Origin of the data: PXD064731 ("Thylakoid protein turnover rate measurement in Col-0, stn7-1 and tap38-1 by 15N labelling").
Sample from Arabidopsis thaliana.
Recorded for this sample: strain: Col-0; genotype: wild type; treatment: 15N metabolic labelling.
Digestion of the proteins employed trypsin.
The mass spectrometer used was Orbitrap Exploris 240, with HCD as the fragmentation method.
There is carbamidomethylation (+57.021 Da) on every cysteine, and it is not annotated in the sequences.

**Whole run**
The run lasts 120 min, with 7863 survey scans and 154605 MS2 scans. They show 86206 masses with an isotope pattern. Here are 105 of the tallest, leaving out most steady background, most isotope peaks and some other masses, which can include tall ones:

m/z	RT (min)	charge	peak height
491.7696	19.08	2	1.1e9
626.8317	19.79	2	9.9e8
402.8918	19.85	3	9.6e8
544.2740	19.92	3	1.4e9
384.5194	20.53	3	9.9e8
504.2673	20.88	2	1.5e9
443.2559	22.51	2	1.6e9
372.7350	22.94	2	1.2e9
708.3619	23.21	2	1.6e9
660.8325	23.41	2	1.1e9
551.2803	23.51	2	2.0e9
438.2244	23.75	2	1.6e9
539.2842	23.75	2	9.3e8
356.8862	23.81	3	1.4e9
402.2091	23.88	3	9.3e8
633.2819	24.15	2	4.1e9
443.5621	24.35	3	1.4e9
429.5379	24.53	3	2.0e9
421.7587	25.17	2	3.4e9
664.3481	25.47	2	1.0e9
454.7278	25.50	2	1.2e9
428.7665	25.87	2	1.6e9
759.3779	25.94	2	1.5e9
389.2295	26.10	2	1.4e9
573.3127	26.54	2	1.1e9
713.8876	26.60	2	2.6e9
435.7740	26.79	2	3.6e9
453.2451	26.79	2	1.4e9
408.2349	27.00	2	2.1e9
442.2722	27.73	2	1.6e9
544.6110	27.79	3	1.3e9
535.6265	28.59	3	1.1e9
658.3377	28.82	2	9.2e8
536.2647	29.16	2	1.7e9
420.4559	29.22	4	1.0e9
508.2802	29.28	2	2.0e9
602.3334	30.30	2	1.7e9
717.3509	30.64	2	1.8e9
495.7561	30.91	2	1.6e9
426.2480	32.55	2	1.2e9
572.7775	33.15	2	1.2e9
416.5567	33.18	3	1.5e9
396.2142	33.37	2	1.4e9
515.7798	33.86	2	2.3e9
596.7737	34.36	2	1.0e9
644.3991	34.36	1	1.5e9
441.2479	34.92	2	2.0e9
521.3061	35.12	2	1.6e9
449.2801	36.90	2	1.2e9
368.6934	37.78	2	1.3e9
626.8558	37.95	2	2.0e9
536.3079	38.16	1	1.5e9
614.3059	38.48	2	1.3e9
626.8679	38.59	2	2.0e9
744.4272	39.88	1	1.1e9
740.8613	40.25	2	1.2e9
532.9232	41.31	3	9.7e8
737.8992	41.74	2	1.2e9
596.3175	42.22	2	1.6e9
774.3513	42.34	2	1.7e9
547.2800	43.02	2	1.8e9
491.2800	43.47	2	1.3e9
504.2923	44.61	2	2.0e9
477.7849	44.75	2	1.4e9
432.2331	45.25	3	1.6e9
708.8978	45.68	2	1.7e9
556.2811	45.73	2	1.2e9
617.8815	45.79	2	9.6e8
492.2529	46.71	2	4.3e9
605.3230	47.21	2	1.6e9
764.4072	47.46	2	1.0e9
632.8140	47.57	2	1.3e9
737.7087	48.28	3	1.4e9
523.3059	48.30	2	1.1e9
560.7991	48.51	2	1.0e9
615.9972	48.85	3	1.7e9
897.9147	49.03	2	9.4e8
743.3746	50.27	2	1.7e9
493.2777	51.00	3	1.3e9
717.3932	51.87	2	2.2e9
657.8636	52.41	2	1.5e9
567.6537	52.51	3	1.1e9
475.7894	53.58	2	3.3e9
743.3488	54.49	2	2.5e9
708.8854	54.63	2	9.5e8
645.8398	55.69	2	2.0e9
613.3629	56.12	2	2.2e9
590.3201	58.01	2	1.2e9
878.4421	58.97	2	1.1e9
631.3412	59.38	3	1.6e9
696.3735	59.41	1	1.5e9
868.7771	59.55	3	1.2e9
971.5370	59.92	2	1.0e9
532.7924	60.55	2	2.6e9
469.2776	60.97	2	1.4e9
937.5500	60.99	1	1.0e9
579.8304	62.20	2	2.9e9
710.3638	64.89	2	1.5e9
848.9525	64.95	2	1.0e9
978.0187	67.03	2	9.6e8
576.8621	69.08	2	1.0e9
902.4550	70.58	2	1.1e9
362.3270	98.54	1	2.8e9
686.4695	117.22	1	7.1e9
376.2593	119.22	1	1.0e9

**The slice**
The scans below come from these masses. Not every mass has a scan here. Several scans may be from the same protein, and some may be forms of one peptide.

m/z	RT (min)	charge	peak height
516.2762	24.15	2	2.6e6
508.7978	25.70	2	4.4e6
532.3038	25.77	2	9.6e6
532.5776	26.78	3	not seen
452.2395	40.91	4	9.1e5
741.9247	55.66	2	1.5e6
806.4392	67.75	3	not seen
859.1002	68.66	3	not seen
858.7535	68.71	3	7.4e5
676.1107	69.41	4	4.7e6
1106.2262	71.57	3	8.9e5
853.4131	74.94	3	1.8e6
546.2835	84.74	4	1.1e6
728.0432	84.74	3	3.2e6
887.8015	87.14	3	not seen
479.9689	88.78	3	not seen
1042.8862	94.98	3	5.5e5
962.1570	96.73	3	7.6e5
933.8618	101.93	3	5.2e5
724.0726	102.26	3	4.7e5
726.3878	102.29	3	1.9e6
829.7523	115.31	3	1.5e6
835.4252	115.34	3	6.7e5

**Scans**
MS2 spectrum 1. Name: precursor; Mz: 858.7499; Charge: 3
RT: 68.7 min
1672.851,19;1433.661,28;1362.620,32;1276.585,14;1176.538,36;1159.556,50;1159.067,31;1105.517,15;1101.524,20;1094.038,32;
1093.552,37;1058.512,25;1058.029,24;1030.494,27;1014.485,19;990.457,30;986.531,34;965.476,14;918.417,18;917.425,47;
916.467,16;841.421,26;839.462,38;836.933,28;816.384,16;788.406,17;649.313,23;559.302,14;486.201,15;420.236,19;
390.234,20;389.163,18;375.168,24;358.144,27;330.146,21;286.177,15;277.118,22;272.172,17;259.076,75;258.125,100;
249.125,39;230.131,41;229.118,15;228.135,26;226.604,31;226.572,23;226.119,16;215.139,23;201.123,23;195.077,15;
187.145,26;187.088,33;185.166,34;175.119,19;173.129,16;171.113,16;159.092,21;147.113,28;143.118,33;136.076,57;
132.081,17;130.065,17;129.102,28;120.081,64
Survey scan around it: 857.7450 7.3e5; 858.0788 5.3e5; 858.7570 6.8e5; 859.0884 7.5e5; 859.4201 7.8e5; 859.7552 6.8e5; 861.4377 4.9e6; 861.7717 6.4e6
Annotated peaks:
147.113 → y1
559.302 → y4
816.384 → y6
990.457 → y8
1176.538 → y10
1362.620 → y12
1433.661 → y13
916.467 → y17(2+)
259.076 → b2
358.144 → b3
486.201 → b4
129.102 → y1-H2O
195.077 → b2-CH4SO
330.146 → a3
286.177 → int(ALT)
375.168 → int(M[Oxidation]VQ)
120.081 → imm. F
Interpretation: [Gln->pyro-Glu]-QM[Oxidation]VQEGALTALASVADSSQEHFQK
Estimated confidence: 90%
From: Emb2734 (AXX17_At5g19740, A0A178UQ41)

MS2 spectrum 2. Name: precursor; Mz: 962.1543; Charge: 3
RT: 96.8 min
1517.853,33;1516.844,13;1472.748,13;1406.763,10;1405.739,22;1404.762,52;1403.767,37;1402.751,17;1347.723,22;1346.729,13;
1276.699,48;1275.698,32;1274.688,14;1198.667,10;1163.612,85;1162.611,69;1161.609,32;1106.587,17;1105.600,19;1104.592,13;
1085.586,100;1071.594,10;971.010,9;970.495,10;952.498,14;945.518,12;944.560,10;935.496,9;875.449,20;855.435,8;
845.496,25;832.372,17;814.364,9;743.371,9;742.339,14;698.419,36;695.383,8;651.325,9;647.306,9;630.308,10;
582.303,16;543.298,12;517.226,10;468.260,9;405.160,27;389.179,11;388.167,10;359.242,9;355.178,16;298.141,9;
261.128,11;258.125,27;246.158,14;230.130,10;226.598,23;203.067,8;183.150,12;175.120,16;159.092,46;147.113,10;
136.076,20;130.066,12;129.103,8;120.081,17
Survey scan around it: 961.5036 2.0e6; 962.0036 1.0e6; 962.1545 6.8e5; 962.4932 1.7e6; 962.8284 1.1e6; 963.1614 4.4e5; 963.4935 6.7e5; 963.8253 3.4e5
Annotated peaks:
147.113 → y1
875.449 → y8
1085.586 → y10
543.298 → y10(2+)
1198.667 → y11
1472.748 → y13
970.495 → y17(2+)
203.067 → b2
832.372 → b8
129.103 → y1-H2O
298.141 → b3-H2O
814.364 → b8-H2O
355.178 → int(PAW)
388.167 → int(LNC)
468.260 → int(LPAW)
582.303 → int(PAWLN)
742.339 → int(PAWLNC)
159.092 → imm. W
Interpretation: DSIDSSQVLPAWLNCLPISNDVLEAK
Estimated confidence: 90%
From: Emb2734 (AXX17_At5g19740, A0A178UQ41)

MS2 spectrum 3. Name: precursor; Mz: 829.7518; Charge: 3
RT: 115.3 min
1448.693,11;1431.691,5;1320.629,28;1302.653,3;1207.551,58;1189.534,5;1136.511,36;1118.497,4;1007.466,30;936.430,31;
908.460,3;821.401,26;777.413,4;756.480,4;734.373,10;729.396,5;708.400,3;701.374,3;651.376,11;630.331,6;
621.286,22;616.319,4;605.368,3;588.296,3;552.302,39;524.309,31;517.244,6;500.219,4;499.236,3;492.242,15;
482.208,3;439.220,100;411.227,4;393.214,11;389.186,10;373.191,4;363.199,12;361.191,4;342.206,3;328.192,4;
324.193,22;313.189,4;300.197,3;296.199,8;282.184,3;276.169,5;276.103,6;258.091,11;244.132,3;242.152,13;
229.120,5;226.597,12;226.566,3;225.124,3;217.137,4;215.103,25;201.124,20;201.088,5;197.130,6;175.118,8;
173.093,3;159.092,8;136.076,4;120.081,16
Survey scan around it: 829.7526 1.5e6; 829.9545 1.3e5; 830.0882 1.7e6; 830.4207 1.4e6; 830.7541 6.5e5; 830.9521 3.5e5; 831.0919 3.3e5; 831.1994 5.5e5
Annotated peaks:
175.118 → y1
276.169 → y2
363.199 → y3
492.242 → y4
621.286 → y5
734.373 → y6
821.401 → y7
936.430 → y8
1007.466 → y9
1136.511 → y10
1207.551 → y11
1320.629 → y12
1448.693 → y13
225.124 → b2
324.193 → b3
439.220 → b4
552.302 → b5
651.376 → b6
708.400 → b7
1118.497 → y10-H2O
1189.534 → y11-H2O
777.413 → b8-H2O
908.460 → b9-H2O
197.130 → a2
296.199 → a3
411.227 → a4
524.309 → a5
173.093 → int(AE-CO)
201.088 → int(AE)
201.124 → int(SL)
215.103 → int(VD)
229.120 → int(DI)
242.152 → int(LQ)
244.132 → int(VGS)
258.091 → int(GSM-H2O)
276.103 → int(GSM)
313.189 → int(QIA)
373.191 → int(MLQ)
389.186 → int(GSML)
Interpretation: [Gln->pyro-Glu]-QLVDIVGSMLQIAEADSLEESTR
Estimated confidence: 99%
From: Emb2734 (AXX17_At5g19740, A0A178UQ41)

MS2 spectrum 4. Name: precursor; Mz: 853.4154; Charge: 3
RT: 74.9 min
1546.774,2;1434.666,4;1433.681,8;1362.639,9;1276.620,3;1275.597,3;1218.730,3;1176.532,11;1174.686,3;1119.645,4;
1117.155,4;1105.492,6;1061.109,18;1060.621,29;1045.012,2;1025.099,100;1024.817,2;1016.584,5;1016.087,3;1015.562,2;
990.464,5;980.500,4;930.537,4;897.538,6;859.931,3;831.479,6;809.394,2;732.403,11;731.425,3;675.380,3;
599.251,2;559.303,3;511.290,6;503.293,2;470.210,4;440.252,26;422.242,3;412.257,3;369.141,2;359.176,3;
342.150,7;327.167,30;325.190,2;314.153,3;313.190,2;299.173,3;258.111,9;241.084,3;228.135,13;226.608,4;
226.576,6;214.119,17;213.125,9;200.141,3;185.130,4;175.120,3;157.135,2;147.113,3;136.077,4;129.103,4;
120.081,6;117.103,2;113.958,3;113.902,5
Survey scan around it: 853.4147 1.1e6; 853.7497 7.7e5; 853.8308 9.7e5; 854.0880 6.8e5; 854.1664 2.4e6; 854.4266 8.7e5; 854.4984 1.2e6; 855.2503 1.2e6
Relative to scan 1, this peptide measures about 16.00 Da lighter. The peaks in common include that scan's y1, y4, y8, y10, y12 and y13. Moved by the same mass: scan 1's b3 to 342.150, b4 to 470.210.
Annotated peaks:
147.113 → y1
422.242 → y3
559.303 → y4
990.464 → y8
1105.492 → y9
1176.532 → y10
1275.597 → y11
1362.639 → y12
1433.681 → y13
1546.774 → y14
809.394 → y15(2+)
859.931 → y16(2+)
980.500 → y19(2+)
1045.012 → y20(2+)
342.150 → b3
470.210 → b4
599.251 → b5
129.103 → y1-H2O
314.153 → a3
120.081 → imm. F
Interpretation: [Gln->pyro-Glu]-QMVQEGALTALASVADSSQEHFQK
Estimated confidence: 99%
From: Emb2734 (AXX17_At5g19740, A0A178UQ41)

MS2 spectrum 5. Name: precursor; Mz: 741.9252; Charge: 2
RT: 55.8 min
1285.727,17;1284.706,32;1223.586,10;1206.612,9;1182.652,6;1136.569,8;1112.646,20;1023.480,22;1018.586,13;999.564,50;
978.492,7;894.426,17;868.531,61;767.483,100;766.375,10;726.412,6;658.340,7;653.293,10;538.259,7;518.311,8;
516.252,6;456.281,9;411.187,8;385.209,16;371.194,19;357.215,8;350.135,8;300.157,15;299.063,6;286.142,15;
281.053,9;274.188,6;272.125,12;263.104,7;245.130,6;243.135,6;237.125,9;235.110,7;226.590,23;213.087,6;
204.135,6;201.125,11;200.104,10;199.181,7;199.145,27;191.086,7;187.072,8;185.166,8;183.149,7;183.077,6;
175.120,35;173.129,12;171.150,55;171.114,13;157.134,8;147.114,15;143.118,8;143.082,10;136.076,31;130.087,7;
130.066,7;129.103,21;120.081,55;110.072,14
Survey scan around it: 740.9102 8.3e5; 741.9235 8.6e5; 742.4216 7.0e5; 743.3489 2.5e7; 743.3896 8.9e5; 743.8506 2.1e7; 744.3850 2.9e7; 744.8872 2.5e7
Annotated peaks:
175.120 → y1
274.188 → y2
767.483 → y7
868.531 → y8
999.564 → y9
1112.646 → y10
1284.706 → y12
199.145 → b2
371.194 → b4
171.150 → a2
272.125 → int(VGD)
286.142 → int(GDL)
385.209 → int(VGDL)
Interpretation: VVGDLMTPSPLVVR
Estimated confidence: 99%
From: CBS domain-containing protein CBSX2, chloroplastic (CBSX2, Q9C5D0)

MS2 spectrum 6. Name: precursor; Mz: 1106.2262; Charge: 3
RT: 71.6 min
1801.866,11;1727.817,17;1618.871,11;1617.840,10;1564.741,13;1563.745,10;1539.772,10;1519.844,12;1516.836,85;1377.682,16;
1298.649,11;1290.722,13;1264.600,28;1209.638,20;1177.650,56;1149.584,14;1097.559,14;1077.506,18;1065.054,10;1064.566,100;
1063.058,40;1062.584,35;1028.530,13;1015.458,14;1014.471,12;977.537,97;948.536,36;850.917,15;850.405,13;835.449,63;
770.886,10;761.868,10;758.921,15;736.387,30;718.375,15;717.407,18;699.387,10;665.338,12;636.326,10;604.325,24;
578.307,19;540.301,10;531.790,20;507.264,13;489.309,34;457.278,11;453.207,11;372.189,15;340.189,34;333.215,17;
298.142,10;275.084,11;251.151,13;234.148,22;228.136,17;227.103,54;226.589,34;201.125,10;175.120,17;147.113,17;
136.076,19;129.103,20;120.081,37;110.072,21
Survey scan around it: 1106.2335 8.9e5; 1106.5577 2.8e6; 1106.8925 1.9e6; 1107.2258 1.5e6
Annotated peaks:
147.113 → y1
234.148 → y2
333.215 → y3
489.309 → y5
604.325 → y6
717.407 → y7
977.537 → y9
1064.566 → y10
1177.650 → y11
1290.722 → y12
1516.836 → y14
758.921 → y14(2+)
228.136 → b2
507.264 → b5
578.307 → b6
665.338 → b7
736.387 → b8
835.449 → b9
948.536 → b10
1062.584 → b11
531.790 → b11(2+)
1209.638 → b12
1539.772 → b15
850.405 → b16(2+)
129.103 → y1-H2O
718.375 → b8-H2O
761.868 → b15-NH3(2+)
201.125 → int(LS)
227.103 → int(PE)
275.084 → int(NC)
340.189 → int(PEI)
540.301 → int(PEILS)
110.072 → imm. H
120.081 → imm. F
136.076 → imm. Y
Interpretation: VQAHAASAVLNFSENCTPEILSPYLDGVVSK
Estimated confidence: 99%
From: Emb2734 (AXX17_At5g19740, A0A178UQ41)

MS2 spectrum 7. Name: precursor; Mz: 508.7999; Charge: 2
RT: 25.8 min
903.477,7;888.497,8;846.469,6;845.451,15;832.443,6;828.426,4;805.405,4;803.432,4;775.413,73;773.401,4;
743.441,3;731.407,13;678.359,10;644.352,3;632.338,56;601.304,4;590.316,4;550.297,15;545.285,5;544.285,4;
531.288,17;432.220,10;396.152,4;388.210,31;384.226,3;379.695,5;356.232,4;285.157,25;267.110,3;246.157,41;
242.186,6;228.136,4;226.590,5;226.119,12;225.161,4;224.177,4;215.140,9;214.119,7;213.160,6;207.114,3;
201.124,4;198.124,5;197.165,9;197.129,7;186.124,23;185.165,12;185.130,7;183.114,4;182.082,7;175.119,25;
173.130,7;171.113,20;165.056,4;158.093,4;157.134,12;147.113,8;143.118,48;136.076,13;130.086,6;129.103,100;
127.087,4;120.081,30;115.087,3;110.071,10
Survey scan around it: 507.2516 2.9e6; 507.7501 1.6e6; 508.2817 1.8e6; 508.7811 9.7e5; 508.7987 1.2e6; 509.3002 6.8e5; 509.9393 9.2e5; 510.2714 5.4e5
Annotated peaks:
175.119 → y1
550.297 → y4
678.359 → y5
775.413 → y6
388.210 → y6(2+)
888.497 → y7
242.186 → b2
158.093 → y1-NH3
379.695 → y6-NH3(2+)
224.177 → b2-H2O
225.161 → b2-NH3
120.081 → imm. F
Interpretation: KLPQFIDR
Estimated confidence: 99%
From: Emb2734 (AXX17_At5g19740, A0A178UQ41)
Probable co-eluting peptide: GLNVTVADAR (2+), giving b2 171.113, y2 246.157, b3 285.157, b4 384.226, y4 432.220, y5 531.288, y6 632.338, y7 731.407, y8 845.451

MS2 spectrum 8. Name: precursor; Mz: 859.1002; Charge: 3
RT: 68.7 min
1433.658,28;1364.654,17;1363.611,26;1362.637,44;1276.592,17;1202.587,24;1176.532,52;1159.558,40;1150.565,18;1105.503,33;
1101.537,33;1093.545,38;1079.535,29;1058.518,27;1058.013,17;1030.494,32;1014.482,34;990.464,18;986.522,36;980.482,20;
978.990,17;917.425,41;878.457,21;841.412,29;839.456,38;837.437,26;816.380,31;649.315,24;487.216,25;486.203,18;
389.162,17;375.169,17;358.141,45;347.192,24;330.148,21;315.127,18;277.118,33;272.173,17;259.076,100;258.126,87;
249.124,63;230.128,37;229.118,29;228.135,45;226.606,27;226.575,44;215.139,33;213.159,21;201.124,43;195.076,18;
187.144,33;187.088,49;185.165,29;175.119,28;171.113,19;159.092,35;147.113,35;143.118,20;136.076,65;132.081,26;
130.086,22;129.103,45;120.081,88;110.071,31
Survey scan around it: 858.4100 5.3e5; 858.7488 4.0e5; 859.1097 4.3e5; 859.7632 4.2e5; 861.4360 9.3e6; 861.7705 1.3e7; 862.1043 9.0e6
Against scan 4, the neutral mass is about 17.05 Da heavier. The peaks in common include that scan's y1, y8, y9, y10, y12, y13 and y19(2+).
Annotated peaks:
147.113 → y1
990.464 → y8
1105.503 → y9
1176.532 → y10
1362.637 → y12
1433.658 → y13
980.482 → y19(2+)
129.103 → y1-H2O
130.086 → y1-NH3
487.216 → y8-NH3(2+)
110.071 → imm. H
120.081 → imm. F
Interpretation: QMVQEGALTALASVADSSQEHFQK
Estimated confidence: 90%
From: Emb2734 (AXX17_At5g19740, A0A178UQ41)

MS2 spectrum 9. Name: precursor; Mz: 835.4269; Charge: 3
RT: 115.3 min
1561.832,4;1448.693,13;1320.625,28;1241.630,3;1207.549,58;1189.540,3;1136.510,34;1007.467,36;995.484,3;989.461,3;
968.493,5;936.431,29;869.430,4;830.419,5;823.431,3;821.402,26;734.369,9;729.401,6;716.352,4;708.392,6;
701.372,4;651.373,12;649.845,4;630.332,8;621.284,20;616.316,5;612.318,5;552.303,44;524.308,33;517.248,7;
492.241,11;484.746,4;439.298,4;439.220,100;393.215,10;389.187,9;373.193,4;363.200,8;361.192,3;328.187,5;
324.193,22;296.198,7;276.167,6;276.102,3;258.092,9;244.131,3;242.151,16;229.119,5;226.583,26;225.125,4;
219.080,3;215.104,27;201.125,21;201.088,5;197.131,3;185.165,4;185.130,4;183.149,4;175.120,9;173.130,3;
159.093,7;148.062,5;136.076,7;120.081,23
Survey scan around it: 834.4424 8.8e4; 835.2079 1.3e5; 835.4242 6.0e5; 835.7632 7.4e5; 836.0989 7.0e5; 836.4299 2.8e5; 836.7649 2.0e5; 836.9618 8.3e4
Relative to scan 3, the neutral mass is about 17.03 Da heavier. Shared peaks include that scan's y6, y7, y8, y9, y10, y11, y12 and y13. Moved by the same mass: scan 3's b2 to 242.151.
Annotated peaks:
175.120 → y1
276.167 → y2
363.200 → y3
492.241 → y4
621.284 → y5
734.369 → y6
821.402 → y7
936.431 → y8
1007.467 → y9
1136.510 → y10
1207.549 → y11
1320.625 → y12
1448.693 → y13
242.151 → b2
716.352 → y6-H2O
989.461 → y9-H2O
1189.540 → y11-H2O
225.125 → b2-NH3
324.193 → b3-NH3
439.220 → b4-NH3
552.303 → b5-NH3
651.373 → b6-NH3
708.392 → b7-NH3
173.130 → int(SL-CO)
185.130 → int(IA)
201.088 → int(AE)
201.125 → int(SL)
215.104 → int(VD)
219.080 → int(SM)
229.119 → int(DI)
244.131 → int(VGS)
258.092 → int(GSM-H2O)
276.102 → int(GSM)
328.187 → int(LVD)
373.193 → int(MLQ)
389.187 → int(GSML)
Interpretation: QLVDIVGSMLQIAEADSLEESTR
Estimated confidence: 99%
From: Emb2734 (AXX17_At5g19740, A0A178UQ41)

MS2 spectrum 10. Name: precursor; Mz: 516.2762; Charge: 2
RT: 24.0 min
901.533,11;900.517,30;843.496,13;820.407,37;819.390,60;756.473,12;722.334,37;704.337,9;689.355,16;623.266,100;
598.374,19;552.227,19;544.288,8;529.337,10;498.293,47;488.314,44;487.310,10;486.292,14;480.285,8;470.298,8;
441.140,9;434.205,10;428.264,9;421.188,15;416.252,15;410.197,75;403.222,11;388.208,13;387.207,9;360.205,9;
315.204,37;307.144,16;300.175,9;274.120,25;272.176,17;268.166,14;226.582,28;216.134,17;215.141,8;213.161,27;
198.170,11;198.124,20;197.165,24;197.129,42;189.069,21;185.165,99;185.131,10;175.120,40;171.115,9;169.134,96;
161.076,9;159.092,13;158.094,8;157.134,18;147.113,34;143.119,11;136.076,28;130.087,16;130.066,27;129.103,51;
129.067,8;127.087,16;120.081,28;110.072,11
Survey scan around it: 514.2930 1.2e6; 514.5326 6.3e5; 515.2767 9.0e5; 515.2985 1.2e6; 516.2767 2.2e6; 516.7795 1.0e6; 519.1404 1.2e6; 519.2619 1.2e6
Annotated peaks:
147.113 → y1
307.144 → y2
421.188 → y3
552.227 → y4
623.266 → y5
722.334 → y6
819.390 → y7
410.197 → y7(2+)
213.161 → b2
129.103 → y1-H2O
130.087 → y1-NH3
185.165 → a2
268.166 → int(PVA)
Interpretation: IVPVAMNCK
Estimated confidence: 99%
From: Glycerol-3-phosphate 2-O-acyltransferase 4 (GPAT4, Q9LMM0) (or a close relative)

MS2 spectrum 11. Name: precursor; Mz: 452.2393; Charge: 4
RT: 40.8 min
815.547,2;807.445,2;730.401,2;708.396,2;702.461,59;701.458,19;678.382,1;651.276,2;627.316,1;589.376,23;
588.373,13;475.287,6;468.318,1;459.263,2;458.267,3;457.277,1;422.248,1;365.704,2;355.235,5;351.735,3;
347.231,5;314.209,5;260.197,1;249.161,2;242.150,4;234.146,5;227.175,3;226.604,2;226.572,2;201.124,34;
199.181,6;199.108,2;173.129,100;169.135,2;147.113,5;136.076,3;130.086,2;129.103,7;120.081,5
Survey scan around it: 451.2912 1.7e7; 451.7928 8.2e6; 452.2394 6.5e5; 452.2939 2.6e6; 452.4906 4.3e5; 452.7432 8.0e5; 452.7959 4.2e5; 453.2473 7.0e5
Annotated peaks:
147.113 → y1
234.146 → y2
651.276 → y6
730.401 → b7
365.704 → b7(2+)
422.248 → b8(2+)
678.382 → b13(2+)
129.103 → y1-H2O
130.086 → y1-NH3
Interpretation: HHASLIALAQIAEGCSK
Estimated confidence: 90%
From: Emb2734 (AXX17_At5g19740, A0A178UQ41)

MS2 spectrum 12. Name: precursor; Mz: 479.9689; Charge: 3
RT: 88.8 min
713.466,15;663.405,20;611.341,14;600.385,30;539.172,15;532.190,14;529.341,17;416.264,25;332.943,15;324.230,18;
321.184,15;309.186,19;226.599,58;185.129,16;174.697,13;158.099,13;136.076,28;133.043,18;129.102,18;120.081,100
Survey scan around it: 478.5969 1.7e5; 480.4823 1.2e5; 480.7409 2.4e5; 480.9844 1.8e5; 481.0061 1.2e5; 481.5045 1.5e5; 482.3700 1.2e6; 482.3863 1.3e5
Annotated peaks:
416.264 → y4
529.341 → y5
600.385 → y6
713.466 → y7
611.341 → b6
324.230 → int(PII)
Interpretation: TALDPIIIAIALGR via the M+1 peak
Estimated confidence: 90%
From: Glycerol-3-phosphate 2-O-acyltransferase 4 (GPAT4, Q9LMM0)

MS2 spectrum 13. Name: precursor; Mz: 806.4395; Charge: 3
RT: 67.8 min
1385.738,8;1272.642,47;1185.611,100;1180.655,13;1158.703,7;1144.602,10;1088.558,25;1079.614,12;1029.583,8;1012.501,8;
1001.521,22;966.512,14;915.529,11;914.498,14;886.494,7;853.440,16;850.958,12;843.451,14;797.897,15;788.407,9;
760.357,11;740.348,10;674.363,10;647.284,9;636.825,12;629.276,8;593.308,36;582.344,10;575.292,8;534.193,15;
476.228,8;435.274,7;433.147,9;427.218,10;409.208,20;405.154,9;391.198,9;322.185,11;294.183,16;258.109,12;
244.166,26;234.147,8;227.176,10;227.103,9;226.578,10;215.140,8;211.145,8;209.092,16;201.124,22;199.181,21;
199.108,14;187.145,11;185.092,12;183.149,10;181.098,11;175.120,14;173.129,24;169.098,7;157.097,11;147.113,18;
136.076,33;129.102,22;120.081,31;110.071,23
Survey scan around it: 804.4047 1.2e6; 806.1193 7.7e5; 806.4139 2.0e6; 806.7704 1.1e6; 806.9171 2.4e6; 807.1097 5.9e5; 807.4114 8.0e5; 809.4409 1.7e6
Annotated peaks:
147.113 → y1
1029.583 → y9
1144.602 → y10
476.228 → b4
575.292 → b5
674.363 → b6
129.102 → y1-H2O
110.071 → imm. H
Interpretation: QN[Ammonia-loss]LHVVKPSTSVDDALELLVEK
Estimated confidence: 30%
Alternatives: Q[Ammonia-loss]NLHVVKPSTSVDDALELLVEK, probability 10%
The doubt is over which residue is modified.
From: CBS domain-containing protein CBSX2, chloroplastic (CBSX2, Q9C5D0), if the peptide is right

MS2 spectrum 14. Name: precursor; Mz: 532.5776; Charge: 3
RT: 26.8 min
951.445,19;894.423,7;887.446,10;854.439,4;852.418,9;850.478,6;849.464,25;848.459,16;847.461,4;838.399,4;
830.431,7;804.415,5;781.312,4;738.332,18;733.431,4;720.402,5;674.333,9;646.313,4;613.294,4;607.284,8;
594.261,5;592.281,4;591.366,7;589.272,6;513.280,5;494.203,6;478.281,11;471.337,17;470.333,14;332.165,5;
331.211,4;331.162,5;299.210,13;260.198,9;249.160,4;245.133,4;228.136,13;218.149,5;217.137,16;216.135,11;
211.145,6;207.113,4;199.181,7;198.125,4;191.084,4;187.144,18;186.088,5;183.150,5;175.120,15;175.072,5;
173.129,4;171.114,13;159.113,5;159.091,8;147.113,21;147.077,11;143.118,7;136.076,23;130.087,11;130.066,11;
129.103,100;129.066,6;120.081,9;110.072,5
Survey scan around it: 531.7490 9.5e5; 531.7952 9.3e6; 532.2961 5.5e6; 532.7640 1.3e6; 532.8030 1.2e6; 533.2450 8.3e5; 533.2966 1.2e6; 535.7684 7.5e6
Annotated peaks:
147.113 → y1
218.149 → y2
613.294 → y5
854.439 → y7
589.272 → y9(2+)
175.072 → b2
129.103 → y1-H2O
130.087 → y1-NH3
147.077 → a2
110.072 → imm. H
136.076 → imm. Y
Interpretation: SSMLYCIQHEEAK
Estimated confidence: 90%
From: Emb2734 (AXX17_At5g19740, A0A178UQ41)
Probable co-eluting peptide: IGGVMIM[Oxidation]GDR (2+), giving b2 171.114, y1 175.120, b3 228.136, y4 494.203, y5 607.284, y6 738.332, y8 894.423, y9 951.445

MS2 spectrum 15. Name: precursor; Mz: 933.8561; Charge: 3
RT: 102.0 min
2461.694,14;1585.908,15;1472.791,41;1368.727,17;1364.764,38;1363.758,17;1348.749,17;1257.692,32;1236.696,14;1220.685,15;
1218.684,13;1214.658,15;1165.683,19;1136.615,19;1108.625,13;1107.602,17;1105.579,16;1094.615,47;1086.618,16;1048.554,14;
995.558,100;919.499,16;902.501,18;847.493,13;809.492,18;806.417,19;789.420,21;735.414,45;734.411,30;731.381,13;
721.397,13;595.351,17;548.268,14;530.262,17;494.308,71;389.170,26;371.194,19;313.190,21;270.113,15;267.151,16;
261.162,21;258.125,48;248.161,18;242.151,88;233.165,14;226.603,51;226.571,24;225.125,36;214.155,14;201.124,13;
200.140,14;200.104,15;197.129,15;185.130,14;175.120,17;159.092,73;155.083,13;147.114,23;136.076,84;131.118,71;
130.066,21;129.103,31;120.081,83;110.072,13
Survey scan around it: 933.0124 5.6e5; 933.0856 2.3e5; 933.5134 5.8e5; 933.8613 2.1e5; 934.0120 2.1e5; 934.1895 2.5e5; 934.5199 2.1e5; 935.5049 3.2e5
Annotated peaks:
147.114 → y1
494.308 → y4
595.351 → y5
809.492 → y7
995.558 → y9
1094.615 → y10
1257.692 → y11
1472.791 → y13
242.151 → b2
371.194 → b3
789.420 → b7
902.501 → b8
1086.618 → b10
1214.658 → b11
129.103 → y1-H2O
1368.727 → y12-NH3
225.125 → b2-NH3
214.155 → a2
185.130 → int(LA)
200.104 → int(AQ)
201.124 → int(LS)
233.165 → int(FL-CO)
261.162 → int(FL)
313.190 → int(LAQ)
110.072 → imm. H
120.081 → imm. F
136.076 → imm. Y
Interpretation: LQESAFLILAQLSQYVGETLTPHIK
Estimated confidence: 99%
From: Emb2734 (AXX17_At5g19740, A0A178UQ41)

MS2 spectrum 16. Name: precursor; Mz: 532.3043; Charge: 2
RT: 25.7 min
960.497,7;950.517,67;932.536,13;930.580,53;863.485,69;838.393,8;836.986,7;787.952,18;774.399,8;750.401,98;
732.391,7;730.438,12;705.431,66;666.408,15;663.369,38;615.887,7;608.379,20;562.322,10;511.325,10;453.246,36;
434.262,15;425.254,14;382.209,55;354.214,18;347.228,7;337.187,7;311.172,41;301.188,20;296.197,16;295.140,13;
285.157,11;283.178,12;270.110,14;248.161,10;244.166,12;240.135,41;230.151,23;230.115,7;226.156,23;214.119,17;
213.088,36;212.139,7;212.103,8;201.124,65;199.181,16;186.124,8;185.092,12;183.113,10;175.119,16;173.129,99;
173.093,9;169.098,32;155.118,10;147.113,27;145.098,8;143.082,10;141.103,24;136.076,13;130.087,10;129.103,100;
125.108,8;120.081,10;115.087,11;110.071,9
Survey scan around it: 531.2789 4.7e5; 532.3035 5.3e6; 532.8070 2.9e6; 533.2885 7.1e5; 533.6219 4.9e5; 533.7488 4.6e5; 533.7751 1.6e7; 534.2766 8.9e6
Annotated peaks:
147.113 → y1
347.228 → y3
434.262 → y4
562.322 → y5
663.369 → y6
750.401 → y7
863.485 → y8
950.517 → y9
201.124 → b2
129.103 → y1-H2O
130.087 → y1-NH3
732.391 → y7-H2O
183.113 → b2-H2O
296.197 → b3-H2O
173.129 → a2
Interpretation: LSLSTQSSLK
Estimated confidence: 99%
From: Emb2734 (AXX17_At5g19740, A0A178UQ41)

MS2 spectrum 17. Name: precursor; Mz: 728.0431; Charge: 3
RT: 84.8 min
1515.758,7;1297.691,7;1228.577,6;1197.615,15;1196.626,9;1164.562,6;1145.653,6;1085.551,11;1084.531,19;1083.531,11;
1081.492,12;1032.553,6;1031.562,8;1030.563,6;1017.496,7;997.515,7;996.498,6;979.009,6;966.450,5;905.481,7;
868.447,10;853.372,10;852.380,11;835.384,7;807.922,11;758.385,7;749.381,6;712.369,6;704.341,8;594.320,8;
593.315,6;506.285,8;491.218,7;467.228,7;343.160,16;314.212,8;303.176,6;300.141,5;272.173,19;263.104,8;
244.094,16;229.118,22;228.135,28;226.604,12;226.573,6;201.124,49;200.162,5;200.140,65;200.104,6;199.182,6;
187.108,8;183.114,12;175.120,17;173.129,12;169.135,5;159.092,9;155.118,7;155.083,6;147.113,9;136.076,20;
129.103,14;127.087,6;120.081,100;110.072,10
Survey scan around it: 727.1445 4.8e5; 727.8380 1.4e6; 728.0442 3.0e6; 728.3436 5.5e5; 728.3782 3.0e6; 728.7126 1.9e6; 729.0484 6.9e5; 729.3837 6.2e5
Annotated peaks:
175.120 → y1
272.173 → y2
506.285 → y4
593.315 → y5
868.447 → y7
996.498 → y8
1083.531 → y9
1196.626 → y10
228.135 → b2
343.160 → b3
704.341 → y6-NH3
200.140 → a2
110.072 → imm. H
120.081 → imm. F
Interpretation: NLDQVVSMVLSQFQSPHPR
Estimated confidence: 99%
From: Emb2734 (AXX17_At5g19740, A0A178UQ41)

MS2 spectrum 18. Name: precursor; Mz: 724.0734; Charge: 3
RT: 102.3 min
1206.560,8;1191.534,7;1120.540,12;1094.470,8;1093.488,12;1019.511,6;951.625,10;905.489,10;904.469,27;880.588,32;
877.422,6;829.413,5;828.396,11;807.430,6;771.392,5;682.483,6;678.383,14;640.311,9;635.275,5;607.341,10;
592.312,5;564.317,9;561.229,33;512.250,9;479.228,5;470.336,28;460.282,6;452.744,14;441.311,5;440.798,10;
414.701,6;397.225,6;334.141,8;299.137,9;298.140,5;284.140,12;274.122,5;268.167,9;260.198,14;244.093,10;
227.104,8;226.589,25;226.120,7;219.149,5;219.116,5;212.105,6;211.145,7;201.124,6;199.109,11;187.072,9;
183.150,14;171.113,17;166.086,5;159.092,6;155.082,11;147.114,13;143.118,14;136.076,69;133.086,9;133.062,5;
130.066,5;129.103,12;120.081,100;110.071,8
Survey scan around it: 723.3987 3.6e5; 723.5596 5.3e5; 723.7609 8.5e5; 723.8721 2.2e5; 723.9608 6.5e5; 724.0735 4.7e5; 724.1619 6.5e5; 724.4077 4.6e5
Annotated peaks:
147.114 → y1
260.198 → y2
470.336 → y4
682.483 → y6
880.588 → y8
440.798 → y8(2+)
951.625 → y9
187.072 → b2
334.141 → b3
877.422 → b7
129.103 → y1-H2O
268.167 → int(VAP)
397.225 → int(PWI)
512.250 → int(PWID)
640.311 → int(PWIDQ)
120.081 → imm. F
159.092 → imm. W
Interpretation: EGFFPWIDQVAPTLVPLLK
Estimated confidence: 99%
From: Emb2734 (AXX17_At5g19740, A0A178UQ41)

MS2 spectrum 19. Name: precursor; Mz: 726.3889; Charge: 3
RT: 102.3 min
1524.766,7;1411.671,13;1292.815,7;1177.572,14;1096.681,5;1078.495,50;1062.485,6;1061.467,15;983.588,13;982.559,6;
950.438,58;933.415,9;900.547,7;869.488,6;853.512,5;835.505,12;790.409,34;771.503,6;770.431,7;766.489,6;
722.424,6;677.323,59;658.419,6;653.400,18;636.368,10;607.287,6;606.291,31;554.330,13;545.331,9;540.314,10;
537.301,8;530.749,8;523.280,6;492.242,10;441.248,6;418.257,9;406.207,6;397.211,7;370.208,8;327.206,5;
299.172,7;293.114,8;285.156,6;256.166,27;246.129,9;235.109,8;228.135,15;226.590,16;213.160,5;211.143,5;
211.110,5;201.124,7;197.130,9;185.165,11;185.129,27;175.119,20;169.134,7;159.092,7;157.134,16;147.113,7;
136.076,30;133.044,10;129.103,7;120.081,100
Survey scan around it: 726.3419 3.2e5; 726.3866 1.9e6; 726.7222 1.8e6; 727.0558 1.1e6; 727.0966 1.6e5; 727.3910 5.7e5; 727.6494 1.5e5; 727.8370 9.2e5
Annotated peaks:
175.119 → y1
492.242 → y4
606.291 → y5
677.323 → y6
790.409 → y7
950.438 → y8
1078.495 → y9
1177.572 → y10
1411.671 → y12
1524.766 → y13
185.129 → b2
256.166 → b3
554.330 → b6
653.400 → b7
766.489 → b8
853.512 → b9
933.415 → y8-NH3
1061.467 → y9-NH3
530.749 → y9-H2O(2+)
537.301 → b6-NH3
636.368 → b7-NH3
835.505 → b9-H2O
157.134 → a2
185.165 → int(VI-CO)
201.124 → int(IS)
213.160 → int(VI)
228.135 → int(LN)
235.109 → int(SF)
285.156 → int(NAV)
299.172 → int(ALN)
370.208 → int(AALN)
120.081 → imm. F
133.044 → imm. C(cam)
Interpretation: IAALNAVISFVQCLANSTER
Estimated confidence: 99%
From: Emb2734 (AXX17_At5g19740, A0A178UQ41)

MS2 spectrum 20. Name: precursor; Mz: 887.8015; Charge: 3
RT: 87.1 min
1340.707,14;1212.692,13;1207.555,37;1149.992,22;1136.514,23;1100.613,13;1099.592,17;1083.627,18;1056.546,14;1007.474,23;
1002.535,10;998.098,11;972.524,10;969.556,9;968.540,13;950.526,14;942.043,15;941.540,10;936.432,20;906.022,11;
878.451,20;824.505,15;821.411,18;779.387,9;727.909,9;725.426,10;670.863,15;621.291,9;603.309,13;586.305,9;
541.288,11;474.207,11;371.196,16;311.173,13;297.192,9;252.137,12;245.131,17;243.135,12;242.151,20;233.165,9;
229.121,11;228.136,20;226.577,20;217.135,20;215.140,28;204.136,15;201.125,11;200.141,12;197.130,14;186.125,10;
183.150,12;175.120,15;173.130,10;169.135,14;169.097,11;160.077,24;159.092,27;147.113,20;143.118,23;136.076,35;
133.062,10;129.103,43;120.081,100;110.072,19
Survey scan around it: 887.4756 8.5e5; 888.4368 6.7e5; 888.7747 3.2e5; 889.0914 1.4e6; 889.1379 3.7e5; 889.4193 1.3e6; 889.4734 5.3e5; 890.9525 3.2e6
Annotated peaks:
175.120 → y1
621.291 → y5
821.411 → y7
936.432 → y8
1007.474 → y9
1136.514 → y10
1207.555 → y11
725.426 → b6
824.505 → b7
968.540 → b9
1099.592 → b10
1212.692 → b11
670.863 → b12(2+)
950.526 → b9-H2O
541.288 → b10-H2O(2+)
Interpretation: RQLVDIVGSMLQIAEADSLEESTR via the M+1 peak
Estimated confidence: 95%
From: Emb2734 (AXX17_At5g19740, A0A178UQ41)

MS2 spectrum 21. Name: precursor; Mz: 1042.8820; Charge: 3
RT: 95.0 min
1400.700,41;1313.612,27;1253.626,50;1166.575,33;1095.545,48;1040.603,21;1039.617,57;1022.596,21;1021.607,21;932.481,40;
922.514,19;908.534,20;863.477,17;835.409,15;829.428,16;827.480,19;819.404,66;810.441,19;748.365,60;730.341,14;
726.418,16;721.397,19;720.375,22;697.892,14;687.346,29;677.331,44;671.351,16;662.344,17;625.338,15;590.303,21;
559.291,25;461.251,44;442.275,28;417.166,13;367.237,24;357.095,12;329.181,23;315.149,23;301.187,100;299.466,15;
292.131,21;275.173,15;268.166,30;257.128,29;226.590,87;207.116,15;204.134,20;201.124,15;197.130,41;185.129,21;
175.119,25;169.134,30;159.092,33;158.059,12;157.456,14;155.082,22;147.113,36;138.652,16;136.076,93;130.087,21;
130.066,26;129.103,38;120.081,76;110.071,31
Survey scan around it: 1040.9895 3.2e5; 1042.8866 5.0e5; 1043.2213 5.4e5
Annotated peaks:
147.113 → y1
275.173 → y2
461.251 → y3
590.303 → y4
677.331 → y5
748.365 → y6
819.404 → y7
932.481 → y8
1095.545 → y9
1166.575 → y10
1253.626 → y11
1400.700 → y12
185.129 → b2
726.418 → b8
1039.617 → b11
129.103 → y1-H2O
130.087 → y1-NH3
367.237 → b4-H2O
810.441 → b9-NH3
1021.607 → b11-H2O
1022.596 → b11-NH3
169.134 → int(VP-CO)
197.130 → int(VP)
201.124 → int(IS)
268.166 → int(PVA)
292.131 → int(YQ)
315.149 → int(WQ)
329.181 → int(NTI)
559.291 → int(PVAYQ)
687.346 → int(PVAYQQ)
120.081 → imm. F
136.076 → imm. Y
159.092 → imm. W
Interpretation: LAISLGGNTIVPVAYQQFSAYLAASEWQK via the M+1 peak
Estimated confidence: 75%
Alternatives: LAISLGGNTIVPVAYQ[Deamidated]QFSAYLAASEWQK, probability 15%; LAISLGGNTIVPVAYQQ[Deamidated]FSAYLAASEWQK, probability 10%
Either deamidation, or the instrument picked a heavier isotope.
From: Emb2734 (AXX17_At5g19740, A0A178UQ41)

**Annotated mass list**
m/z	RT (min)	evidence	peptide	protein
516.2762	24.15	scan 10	IVPVAMNCK	GPAT4 (or a close relative)
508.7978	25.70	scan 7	KLPQFIDR	Emb2734 (A0A178UQ41)
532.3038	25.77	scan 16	LSLSTQSSLK	Emb2734 (A0A178UQ41)
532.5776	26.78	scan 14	SSMLYCIQHEEAK	Emb2734 (A0A178UQ41)
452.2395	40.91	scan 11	HHASLIALAQIAEGCSK	Emb2734 (A0A178UQ41)
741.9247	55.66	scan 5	VVGDLMTPSPLVVR	CBSX2
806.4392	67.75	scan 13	QN[Ammonia-loss]LHVVKPSTSVDDALELLVEK (only a guess)	CBSX2, if the peptide is right
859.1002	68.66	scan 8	QMVQEGALTALASVADSSQEHFQK	Emb2734 (A0A178UQ41)
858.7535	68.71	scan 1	[Gln->pyro-Glu]-QM[Oxidation]VQEGALTALASVADSSQEHFQK	Emb2734 (A0A178UQ41)
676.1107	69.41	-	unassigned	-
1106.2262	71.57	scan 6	VQAHAASAVLNFSENCTPEILSPYLDGVVSK	Emb2734 (A0A178UQ41)
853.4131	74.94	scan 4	[Gln->pyro-Glu]-QMVQEGALTALASVADSSQEHFQK	Emb2734 (A0A178UQ41)
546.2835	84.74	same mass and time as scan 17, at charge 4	NLDQVVSMVLSQFQSPHPR	Emb2734 (A0A178UQ41)
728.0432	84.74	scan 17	NLDQVVSMVLSQFQSPHPR	Emb2734 (A0A178UQ41)
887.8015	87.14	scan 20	RQLVDIVGSMLQIAEADSLEESTR via the M+1 peak	Emb2734 (A0A178UQ41)
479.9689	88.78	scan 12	TALDPIIIAIALGR via the M+1 peak	GPAT4
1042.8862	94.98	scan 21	LAISLGGNTIVPVAYQQFSAYLAASEWQK via the M+1 peak (uncertain)	Emb2734 (A0A178UQ41)
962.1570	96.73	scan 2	DSIDSSQVLPAWLNCLPISNDVLEAK	Emb2734 (A0A178UQ41)
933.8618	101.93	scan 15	LQESAFLILAQLSQYVGETLTPHIK	Emb2734 (A0A178UQ41)
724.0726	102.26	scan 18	EGFFPWIDQVAPTLVPLLK	Emb2734 (A0A178UQ41)
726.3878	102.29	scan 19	IAALNAVISFVQCLANSTER	Emb2734 (A0A178UQ41)
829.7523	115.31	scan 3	[Gln->pyro-Glu]-QLVDIVGSMLQIAEADSLEESTR	Emb2734 (A0A178UQ41)
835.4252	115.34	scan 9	QLVDIVGSMLQIAEADSLEESTR	Emb2734 (A0A178UQ41)

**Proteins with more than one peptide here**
- Scans 1, 2, 3, 4, 6, 7, 8, 9, 11, 14, 15, 16, 17, 18, 19, 20 and 21: 14 peptides of Emb2734 (AXX17_At5g19740, A0A178UQ41). These scans cover residues 96-118, 159-183, 204-223, 269-292, 315-322, 366-411, 416-434, 478-508, 518-541, 705-723 and 1004-1029 of its 1116 residues.
- Scans 10 and 12: 2 peptides of Glycerol-3-phosphate 2-O-acyltransferase 4 (GPAT4, Q9LMM0). These scans cover residues 313-326 and 398-406 of its 503 residues. 1 of the peptides could also come from a close relative.